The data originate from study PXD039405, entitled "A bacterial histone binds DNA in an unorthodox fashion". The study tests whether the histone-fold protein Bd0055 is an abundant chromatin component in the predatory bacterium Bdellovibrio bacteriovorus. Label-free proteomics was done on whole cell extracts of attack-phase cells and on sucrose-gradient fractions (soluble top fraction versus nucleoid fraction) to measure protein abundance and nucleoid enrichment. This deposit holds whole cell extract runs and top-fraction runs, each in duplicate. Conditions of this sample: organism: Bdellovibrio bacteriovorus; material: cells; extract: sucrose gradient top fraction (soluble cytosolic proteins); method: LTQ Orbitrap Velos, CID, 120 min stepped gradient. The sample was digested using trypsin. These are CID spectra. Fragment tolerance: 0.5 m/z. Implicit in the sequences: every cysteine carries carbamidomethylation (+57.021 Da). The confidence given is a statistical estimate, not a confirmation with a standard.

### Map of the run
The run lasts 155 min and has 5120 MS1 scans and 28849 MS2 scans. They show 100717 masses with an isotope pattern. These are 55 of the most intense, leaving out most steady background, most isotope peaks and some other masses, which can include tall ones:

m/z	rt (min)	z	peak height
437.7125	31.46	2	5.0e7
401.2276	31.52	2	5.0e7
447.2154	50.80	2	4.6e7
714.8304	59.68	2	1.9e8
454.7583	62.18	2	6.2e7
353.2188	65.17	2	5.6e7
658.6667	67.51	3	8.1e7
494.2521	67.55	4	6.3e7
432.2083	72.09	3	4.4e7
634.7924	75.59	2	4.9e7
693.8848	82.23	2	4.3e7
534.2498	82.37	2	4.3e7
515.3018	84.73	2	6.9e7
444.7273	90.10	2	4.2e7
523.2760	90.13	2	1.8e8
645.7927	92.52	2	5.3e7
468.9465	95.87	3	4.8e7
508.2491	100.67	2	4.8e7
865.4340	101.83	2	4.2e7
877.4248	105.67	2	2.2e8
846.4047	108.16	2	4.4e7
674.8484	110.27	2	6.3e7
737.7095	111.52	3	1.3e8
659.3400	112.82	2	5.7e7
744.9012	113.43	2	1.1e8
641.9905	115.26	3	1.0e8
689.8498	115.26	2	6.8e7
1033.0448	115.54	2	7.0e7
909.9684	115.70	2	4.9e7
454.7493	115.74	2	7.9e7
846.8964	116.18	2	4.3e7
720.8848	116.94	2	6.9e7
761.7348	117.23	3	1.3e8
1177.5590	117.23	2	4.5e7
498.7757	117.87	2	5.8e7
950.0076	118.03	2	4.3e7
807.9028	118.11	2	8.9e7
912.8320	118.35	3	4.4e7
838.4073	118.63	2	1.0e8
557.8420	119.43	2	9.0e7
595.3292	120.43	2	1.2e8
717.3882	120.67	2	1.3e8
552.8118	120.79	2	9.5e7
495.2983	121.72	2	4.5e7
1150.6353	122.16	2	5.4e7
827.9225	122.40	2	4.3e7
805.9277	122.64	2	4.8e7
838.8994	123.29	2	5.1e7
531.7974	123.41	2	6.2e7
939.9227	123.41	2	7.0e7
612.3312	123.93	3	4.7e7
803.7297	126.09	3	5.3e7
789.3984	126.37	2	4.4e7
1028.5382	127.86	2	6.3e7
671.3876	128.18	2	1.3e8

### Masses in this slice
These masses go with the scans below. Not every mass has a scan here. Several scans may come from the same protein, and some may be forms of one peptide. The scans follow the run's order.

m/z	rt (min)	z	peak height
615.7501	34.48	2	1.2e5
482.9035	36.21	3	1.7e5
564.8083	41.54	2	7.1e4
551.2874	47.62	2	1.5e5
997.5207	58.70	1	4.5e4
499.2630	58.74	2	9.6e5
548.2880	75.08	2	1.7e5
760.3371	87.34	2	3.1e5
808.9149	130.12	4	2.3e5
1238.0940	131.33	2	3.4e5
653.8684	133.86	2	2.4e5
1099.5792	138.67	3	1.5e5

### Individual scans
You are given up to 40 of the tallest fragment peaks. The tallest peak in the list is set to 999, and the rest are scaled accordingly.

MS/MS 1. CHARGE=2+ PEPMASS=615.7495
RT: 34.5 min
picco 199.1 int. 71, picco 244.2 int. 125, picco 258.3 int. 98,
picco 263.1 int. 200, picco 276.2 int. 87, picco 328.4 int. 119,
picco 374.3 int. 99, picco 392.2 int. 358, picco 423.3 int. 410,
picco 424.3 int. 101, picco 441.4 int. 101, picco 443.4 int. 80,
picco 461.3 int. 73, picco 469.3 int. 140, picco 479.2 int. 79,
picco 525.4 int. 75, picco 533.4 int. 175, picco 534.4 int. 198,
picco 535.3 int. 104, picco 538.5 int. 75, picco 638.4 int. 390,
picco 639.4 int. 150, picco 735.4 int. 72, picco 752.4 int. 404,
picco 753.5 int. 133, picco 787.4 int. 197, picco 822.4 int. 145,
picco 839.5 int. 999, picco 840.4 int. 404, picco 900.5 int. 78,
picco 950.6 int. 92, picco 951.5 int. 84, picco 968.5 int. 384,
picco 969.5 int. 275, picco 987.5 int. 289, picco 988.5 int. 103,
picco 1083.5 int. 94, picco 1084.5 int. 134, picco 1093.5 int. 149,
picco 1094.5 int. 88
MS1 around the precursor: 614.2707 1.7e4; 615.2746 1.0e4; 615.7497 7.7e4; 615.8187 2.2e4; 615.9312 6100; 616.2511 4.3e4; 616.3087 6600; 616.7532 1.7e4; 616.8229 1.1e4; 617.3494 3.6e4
Ranked matches: {"M(+15.99)DESNSQFEK": 0.99}
Protein: Isopentenyl-diphosphate delta-isomerase (fni, Q6MMK2)
Peak labels: 276.2 y2 | 423.3 y3 | 638.4 y5 | 752.4 y6 | 839.5 y7 | 968.5 y8 | 1083.5 y9 | 263.1 b2 | 392.2 b3 | 479.2 b4 | 1084.5 b9 | 258.3 y2-H2O | 534.4 y4-NH3 | 735.4 y6-NH3 | 822.4 y7-NH3 | 950.6 y8-H2O | 374.3 b3-H2O | 461.3 b4-H2O | 533.4 y4-H2O or y9-H2O++ | 424.3 y3 isotope | 639.4 y5 isotope | 753.5 y6 isotope | 840.4 y7 isotope | 969.5 y8 isotope

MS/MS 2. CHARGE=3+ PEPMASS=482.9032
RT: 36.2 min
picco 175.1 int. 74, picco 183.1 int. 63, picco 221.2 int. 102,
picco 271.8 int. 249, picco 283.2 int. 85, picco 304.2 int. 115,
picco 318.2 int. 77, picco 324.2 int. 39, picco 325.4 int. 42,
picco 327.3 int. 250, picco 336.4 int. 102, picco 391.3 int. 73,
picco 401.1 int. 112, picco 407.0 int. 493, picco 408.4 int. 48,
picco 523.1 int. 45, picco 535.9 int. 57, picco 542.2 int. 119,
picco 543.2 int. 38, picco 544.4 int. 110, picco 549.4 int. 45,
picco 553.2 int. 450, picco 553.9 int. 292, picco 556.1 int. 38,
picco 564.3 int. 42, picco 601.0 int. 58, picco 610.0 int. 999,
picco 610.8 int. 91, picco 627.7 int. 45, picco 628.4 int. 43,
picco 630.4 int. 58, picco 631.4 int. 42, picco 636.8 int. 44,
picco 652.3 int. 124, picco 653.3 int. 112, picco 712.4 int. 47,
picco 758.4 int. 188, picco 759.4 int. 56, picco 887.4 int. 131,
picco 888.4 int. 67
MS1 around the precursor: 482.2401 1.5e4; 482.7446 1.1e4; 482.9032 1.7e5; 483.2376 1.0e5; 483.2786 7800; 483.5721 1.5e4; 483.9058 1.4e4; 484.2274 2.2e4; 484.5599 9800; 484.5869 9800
Ranked matches: {"EVLYRDETHER": 0.99}
Protein: Transcription-repair-coupling factor (mfd, Q6MGN1)
Peak labels: 175.1 y1 | 304.2 y2 | 221.2 y3++ | 542.2 y4 | 271.8 y4++ | 336.4 y5++ | 553.2 y8++ | 610.0 y9++ | 407.0 y9+++ | 636.8 b10++ | 327.3 y5-H2O++ | 544.4 y8-H2O++ | 601.0 y9-H2O++ | 324.2 b3-H2O | 758.4 b6-H2O | 887.4 b7-H2O | 543.2 y4 isotope

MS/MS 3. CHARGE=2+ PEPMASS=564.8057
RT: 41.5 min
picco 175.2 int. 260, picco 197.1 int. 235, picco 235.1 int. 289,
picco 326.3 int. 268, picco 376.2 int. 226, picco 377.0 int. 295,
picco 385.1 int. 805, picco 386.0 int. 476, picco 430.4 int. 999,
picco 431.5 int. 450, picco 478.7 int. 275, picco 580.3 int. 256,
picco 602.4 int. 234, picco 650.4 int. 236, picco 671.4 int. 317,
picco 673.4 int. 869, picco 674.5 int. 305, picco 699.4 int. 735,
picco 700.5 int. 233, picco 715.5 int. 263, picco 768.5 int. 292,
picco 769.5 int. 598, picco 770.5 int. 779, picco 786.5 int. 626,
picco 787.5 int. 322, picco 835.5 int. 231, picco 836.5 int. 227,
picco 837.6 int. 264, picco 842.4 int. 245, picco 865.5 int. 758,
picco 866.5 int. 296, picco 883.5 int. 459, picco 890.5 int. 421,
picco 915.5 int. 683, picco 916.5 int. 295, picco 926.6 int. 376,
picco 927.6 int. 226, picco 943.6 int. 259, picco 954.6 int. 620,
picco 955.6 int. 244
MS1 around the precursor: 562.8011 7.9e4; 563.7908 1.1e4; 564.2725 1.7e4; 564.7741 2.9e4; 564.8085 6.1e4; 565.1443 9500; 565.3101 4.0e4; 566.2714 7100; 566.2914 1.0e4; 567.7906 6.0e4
Ranked matches: {"GREINEALAR": 0.90}
Protein: Isopentenyl-diphosphate delta-isomerase (fni, Q6MMK2)
Peak labels: 175.2 y1 | 430.4 y4 | 673.4 y6 | 786.5 y7 | 915.5 y8 | 699.4 b6 | 770.5 b7 | 883.5 b8 | 954.6 b9 | 768.5 y7-H2O | 197.1 b2-NH3 | 326.3 b3-NH3 | 674.5 y6 isotope | 700.5 b6 isotope | 787.5 y7 isotope | 916.5 y8 isotope | 955.6 b9 isotope

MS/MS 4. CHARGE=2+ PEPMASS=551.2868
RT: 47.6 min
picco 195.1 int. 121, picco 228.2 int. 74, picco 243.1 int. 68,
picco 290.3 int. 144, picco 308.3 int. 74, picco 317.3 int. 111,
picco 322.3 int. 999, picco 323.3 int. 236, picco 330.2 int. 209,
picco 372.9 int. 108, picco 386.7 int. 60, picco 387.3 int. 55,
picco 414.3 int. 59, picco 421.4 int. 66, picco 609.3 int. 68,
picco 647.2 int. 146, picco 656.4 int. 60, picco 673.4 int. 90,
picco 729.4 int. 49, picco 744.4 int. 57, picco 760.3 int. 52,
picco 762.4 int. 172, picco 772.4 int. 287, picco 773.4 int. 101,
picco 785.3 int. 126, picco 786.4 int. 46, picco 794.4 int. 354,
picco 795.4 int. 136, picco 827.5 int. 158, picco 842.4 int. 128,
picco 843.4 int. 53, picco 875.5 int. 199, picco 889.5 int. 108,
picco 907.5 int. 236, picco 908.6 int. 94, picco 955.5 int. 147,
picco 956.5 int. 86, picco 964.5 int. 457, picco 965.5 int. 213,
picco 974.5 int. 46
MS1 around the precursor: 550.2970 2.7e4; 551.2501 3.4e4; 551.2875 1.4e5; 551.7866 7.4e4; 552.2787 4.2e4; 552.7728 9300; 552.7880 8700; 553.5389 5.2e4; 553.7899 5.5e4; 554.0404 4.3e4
Ranked matches: {"HGIGQYEGLK": 0.99}
Protein: Transcription-repair-coupling factor (mfd, Q6MGN1)
Peak labels: 317.3 y3 | 609.3 y5 | 794.4 y7 | 907.5 y8 | 964.5 y9 | 195.1 b2 | 308.3 b3 | 656.4 b6 | 785.3 b7 | 842.4 b8 | 955.5 b9 | 243.1 y2-NH3 | 889.5 y8-H2O | 290.3 b3-H2O | 786.4 b7 isotope | 795.4 y7 isotope | 843.4 b8 isotope | 908.6 y8 isotope | 956.5 b9 isotope | 965.5 y9 isotope

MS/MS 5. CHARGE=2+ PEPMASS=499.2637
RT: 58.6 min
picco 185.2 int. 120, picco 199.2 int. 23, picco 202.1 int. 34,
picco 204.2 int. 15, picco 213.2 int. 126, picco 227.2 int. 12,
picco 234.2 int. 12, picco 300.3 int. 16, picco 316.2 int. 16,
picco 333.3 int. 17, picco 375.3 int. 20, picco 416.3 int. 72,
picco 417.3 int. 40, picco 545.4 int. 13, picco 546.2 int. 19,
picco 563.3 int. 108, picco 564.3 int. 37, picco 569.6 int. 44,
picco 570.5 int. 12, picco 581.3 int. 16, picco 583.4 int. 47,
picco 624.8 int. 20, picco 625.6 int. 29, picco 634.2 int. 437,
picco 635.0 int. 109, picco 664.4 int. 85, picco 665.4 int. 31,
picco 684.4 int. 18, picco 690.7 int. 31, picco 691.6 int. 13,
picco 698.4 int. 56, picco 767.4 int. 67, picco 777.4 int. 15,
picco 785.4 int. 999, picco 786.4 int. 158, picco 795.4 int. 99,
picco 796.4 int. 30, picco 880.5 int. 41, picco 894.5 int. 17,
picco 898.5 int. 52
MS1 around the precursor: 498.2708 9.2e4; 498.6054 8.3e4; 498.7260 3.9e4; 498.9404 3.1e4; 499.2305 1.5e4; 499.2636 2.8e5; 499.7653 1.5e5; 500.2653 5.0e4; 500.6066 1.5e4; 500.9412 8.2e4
Ranked matches: {"VLSDTTFSK": 0.99}
Protein: Glutamine transport system substrate-binding protein (glnH, Q6MPM3)
Peak labels: 234.2 y2 | 583.4 y5 | 698.4 y6 | 785.4 y7 | 898.5 y8 | 213.2 b2 | 767.4 y7-H2O | 880.5 y8-H2O | 185.2 a2 | 786.4 y7 isotope

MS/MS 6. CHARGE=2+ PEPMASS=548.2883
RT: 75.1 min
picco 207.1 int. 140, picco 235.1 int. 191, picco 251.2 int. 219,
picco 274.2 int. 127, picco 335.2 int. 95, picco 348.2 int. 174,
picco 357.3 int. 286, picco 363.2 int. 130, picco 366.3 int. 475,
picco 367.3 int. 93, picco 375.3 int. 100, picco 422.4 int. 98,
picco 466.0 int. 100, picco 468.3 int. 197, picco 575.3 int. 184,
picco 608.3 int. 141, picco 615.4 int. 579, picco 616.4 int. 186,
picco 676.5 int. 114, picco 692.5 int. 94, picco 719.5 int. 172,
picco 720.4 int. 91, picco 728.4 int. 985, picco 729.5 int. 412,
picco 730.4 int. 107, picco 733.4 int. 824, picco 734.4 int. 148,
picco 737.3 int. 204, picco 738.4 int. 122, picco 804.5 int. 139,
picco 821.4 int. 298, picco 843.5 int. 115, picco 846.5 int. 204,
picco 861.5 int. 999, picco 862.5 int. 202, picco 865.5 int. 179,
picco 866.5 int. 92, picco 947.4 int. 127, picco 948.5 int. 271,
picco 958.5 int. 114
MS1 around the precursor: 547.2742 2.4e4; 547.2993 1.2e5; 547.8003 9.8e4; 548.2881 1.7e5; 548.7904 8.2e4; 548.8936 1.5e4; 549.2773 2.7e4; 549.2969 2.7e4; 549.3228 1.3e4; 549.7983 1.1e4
Ranked matches: {"FSGAGTSILDK": 0.99}
Protein: Transcription-repair-coupling factor (mfd, Q6MGN1)
Peak labels: 375.3 y3 | 575.3 y5 | 676.5 y6 | 733.4 y7 | 804.5 y8 | 861.5 y9 | 948.5 y10 | 235.1 b2 | 363.2 b4 | 608.3 b7 | 843.5 y9-H2O | 274.2 b3-H2O | 207.1 a2 | 335.2 a4 | 734.4 y7 isotope | 862.5 y9 isotope

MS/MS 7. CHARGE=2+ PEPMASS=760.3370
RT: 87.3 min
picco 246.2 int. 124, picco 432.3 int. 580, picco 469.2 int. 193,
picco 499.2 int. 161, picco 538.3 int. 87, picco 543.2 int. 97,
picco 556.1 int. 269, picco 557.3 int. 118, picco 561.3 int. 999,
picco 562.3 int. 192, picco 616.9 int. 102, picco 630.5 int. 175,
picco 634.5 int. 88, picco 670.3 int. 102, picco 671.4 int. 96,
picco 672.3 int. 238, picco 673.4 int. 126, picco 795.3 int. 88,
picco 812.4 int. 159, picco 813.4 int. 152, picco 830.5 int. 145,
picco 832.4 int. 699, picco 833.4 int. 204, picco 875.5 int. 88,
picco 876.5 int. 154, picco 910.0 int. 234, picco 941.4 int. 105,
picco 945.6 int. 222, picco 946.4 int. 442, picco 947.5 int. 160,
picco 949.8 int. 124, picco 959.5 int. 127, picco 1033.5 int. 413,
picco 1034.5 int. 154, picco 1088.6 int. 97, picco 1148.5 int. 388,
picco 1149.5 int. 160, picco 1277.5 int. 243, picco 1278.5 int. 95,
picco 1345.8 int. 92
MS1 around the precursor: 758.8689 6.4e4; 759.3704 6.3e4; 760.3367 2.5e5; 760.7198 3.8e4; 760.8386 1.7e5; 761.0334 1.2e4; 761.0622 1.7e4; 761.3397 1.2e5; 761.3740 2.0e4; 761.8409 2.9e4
Ranked matches: {"ELEDSNAAEEWAR": 0.99}
Protein: Isopentenyl-diphosphate delta-isomerase (fni, Q6MMK2)
Peak labels: 246.2 y2 | 432.3 y3 | 561.3 y4 | 832.4 y7 | 946.4 y8 | 1033.5 y9 | 1148.5 y10 | 1277.5 y11 | 830.5 b8 | 959.5 b9 | 1088.6 b10 | 543.2 y4-H2O | 672.3 y5-H2O | 469.2 b4-H2O | 670.3 b6-H2O | 812.4 b8-H2O | 941.4 b9-H2O | 562.3 y4 isotope | 673.4 y5-H2O isotope | 833.4 y7 isotope | 947.5 y8 isotope | 1034.5 y9 isotope | 1149.5 y10 isotope | 1278.5 y11 isotope

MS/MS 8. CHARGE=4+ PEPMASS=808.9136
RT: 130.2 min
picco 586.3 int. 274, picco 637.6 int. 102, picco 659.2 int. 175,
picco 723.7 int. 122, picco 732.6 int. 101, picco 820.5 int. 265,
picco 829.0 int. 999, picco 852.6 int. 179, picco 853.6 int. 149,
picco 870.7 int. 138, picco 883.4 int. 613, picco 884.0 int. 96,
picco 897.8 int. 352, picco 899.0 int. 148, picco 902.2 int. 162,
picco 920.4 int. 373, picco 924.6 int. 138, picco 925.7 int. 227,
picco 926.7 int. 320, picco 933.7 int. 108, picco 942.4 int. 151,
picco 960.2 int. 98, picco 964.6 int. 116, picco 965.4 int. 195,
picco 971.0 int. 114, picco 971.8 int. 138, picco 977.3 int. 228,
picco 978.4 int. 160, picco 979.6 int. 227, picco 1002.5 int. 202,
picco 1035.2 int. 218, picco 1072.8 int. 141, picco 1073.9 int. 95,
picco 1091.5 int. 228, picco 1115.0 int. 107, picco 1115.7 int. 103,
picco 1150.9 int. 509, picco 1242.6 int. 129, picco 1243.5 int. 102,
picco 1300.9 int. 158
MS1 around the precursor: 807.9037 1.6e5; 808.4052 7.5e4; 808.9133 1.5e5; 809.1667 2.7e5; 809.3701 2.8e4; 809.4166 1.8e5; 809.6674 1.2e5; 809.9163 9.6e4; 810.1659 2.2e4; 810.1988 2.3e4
Ranked matches: {"TSDAHVIRPELEDIYVNFEALAYPLNSR": 0.90}
Protein: Transcription-repair-coupling factor (mfd, Q6MGN1)
Peak labels: 586.3 y5 | 820.5 y7 | 732.6 b13++ | 870.7 b15++ | 920.4 b16++ | 1115.0 b19++ | 1150.9 b20++ | 1242.6 b22++ | 883.4 b23+++ | 829.0 y14++ or b22+++

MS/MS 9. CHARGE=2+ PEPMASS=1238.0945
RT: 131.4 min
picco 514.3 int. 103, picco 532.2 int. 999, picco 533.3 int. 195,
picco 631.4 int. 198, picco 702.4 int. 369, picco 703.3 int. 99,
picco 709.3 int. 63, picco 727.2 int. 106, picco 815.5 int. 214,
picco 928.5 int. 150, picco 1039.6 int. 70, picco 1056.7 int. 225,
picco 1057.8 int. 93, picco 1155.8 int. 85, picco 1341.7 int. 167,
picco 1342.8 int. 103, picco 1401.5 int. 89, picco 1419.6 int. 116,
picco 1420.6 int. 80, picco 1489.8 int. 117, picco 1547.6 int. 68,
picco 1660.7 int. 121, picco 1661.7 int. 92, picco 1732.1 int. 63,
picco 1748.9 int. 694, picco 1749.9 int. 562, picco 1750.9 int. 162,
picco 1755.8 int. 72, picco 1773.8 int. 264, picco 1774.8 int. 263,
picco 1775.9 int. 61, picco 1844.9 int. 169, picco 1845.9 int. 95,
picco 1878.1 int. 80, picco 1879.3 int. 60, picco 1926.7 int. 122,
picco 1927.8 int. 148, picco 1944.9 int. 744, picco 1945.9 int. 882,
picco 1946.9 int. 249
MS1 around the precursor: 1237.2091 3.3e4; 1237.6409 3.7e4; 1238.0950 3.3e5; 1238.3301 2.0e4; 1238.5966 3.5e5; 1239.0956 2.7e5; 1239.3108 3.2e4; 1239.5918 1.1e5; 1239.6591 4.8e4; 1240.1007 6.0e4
Ranked matches: {"TM(+15.99)DFSEPYFDAVQLIAVPNSSK": 0.90}
Protein: Glutamine transport system substrate-binding protein (glnH, Q6MPM3)
Peak labels: 532.2 y5 | 631.4 y6 | 702.4 y7 | 815.5 y8 | 928.5 y9 | 1155.8 y11 | 1341.7 y13 | 1748.9 y16 | 1878.1 y17 | 727.2 b6 | 1419.6 b12 | 1547.6 b13 | 1660.7 b14 | 1773.8 b15 | 1844.9 b16 | 514.3 y5-H2O | 1039.6 y10-NH3 | 1732.1 y16-NH3 | 709.3 b6-H2O | 1401.5 b12-H2O | 1755.8 b15-H2O | 1056.7 y10 or y19++ | 533.3 y5 isotope | 703.3 y7 isotope | 1342.8 y13 isotope | 1420.6 b12 isotope | 1661.7 b14 isotope | 1749.9 y16 isotope | 1774.8 b15 isotope | 1845.9 b16 isotope | 1879.3 y17 isotope

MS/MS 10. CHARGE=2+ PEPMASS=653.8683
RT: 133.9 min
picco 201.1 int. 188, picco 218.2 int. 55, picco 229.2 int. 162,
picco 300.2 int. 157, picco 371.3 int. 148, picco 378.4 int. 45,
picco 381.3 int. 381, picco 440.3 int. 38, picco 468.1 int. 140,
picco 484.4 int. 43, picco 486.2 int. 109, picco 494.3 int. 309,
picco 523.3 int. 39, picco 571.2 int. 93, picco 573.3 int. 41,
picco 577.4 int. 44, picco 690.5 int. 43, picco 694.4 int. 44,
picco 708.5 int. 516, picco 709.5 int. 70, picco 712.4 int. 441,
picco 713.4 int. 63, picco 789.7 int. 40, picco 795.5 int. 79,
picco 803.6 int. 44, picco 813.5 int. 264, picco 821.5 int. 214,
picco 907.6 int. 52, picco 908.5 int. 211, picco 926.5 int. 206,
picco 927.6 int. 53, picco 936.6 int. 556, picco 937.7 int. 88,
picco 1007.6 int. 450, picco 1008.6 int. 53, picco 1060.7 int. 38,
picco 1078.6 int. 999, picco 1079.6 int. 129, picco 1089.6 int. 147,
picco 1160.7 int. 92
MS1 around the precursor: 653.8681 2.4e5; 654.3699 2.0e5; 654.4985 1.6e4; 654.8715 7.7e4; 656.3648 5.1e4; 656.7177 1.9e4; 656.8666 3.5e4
Ranked matches: {"DIAADLLTLYAK": 0.99}
Protein: Transcription-repair-coupling factor (mfd, Q6MGN1)
Peak labels: 218.2 y2 | 381.3 y3 | 494.3 y4 | 708.5 y6 | 821.5 y7 | 936.6 y8 | 1007.6 y9 | 1078.6 y10 | 229.2 b2 | 300.2 b3 | 371.3 b4 | 486.2 b5 | 712.4 b7 | 813.5 b8 | 926.5 b9 | 1089.6 b10 | 1160.7 b11 | 577.4 y5-H2O | 690.5 y6-H2O | 803.6 y7-H2O | 1060.7 y10-H2O | 468.1 b5-H2O | 694.4 b7-H2O | 795.5 b8-H2O | 908.5 b9-H2O | 201.1 a2 or y2-NH3 | 709.5 y6 isotope | 713.4 b7 isotope | 927.6 b9 isotope | 937.7 y8 isotope | 1008.6 y9 isotope | 1079.6 y10 isotope

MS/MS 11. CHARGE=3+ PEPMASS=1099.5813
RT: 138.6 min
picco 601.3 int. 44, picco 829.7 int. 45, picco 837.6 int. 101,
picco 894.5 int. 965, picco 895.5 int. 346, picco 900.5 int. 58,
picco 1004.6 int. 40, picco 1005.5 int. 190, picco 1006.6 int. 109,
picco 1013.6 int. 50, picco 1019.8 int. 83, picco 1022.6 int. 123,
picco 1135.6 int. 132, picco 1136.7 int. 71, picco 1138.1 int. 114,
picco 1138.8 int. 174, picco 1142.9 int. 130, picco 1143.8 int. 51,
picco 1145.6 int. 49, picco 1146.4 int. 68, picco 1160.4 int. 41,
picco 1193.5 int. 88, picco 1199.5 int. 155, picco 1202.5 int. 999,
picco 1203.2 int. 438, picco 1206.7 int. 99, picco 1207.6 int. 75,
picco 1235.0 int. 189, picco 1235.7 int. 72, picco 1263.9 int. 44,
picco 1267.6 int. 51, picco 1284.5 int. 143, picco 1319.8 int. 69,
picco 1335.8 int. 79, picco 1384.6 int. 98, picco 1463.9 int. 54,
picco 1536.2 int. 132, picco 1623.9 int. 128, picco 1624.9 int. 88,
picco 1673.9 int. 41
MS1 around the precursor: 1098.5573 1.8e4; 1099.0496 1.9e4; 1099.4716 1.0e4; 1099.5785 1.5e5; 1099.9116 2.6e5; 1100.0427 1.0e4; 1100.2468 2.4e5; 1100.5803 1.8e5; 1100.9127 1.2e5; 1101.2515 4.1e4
Ranked matches: {"LIDSTEAVALFVHLNPLQEALQPEGTTDFK": 0.99}
Protein: Isopentenyl-diphosphate delta-isomerase (fni, Q6MMK2)
Peak labels: 894.5 y8 | 1022.6 y9 | 1135.6 y10 | 1206.7 y11 | 1335.8 y12 | 1463.9 y13 | 1673.9 y15 | 837.6 y15++ | 1019.8 y18++ | 1142.9 y20++ | 1199.5 y21++ | 1235.0 y22++ | 1284.5 y23++ | 1319.8 y24++ | 1384.6 y25++ | 1536.2 y28++ | 900.5 b9 | 1013.6 b10 | 1623.9 b15 | 1138.1 b21++ | 1202.5 b22++ | 1004.6 y9-H2O | 1005.5 y9-NH3 | 1193.5 b22-H2O++ or b22-NH3++ | 895.5 y8 isotope | 1006.6 y9-NH3 isotope | 1136.7 y10 isotope | 1207.6 y11 isotope | 1624.9 b15 isotope

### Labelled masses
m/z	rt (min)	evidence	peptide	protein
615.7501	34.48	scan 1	M(+15.99)DESNSQFEK	fni
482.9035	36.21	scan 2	EVLYRDETHER	mfd
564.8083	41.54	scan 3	GREINEALAR	fni
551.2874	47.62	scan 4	HGIGQYEGLK	mfd
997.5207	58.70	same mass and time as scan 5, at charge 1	VLSDTTFSK	glnH
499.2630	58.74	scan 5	VLSDTTFSK	glnH
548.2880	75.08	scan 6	FSGAGTSILDK	mfd
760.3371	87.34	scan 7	ELEDSNAAEEWAR	fni
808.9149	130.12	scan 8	TSDAHVIRPELEDIYVNFEALAYPLNSR	mfd
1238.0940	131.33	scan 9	TM(+15.99)DFSEPYFDAVQLIAVPNSSK	glnH
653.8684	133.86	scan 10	DIAADLLTLYAK	mfd
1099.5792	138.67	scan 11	LIDSTEAVALFVHLNPLQEALQPEGTTDFK	fni

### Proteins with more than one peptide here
- Scans 1, 3, 7 and 11: 4 peptides of Isopentenyl-diphosphate delta-isomerase (fni, Q6MMK2). These scans cover residues 1-10, 81-90, 107-119 and 149-178 of its 347 residues.
- Scans 2, 4, 6, 8 and 10: 5 peptides of Transcription-repair-coupling factor (mfd, Q6MGN1). These scans cover residues 228-238, 322-349, 524-533, 568-578 and 597-608 of its 1172 residues.
- Scans 5 and 9: 2 peptides of Glutamine transport system substrate-binding protein (glnH, Q6MPM3). These scans cover residues 113-134 and 210-218 of its 262 residues.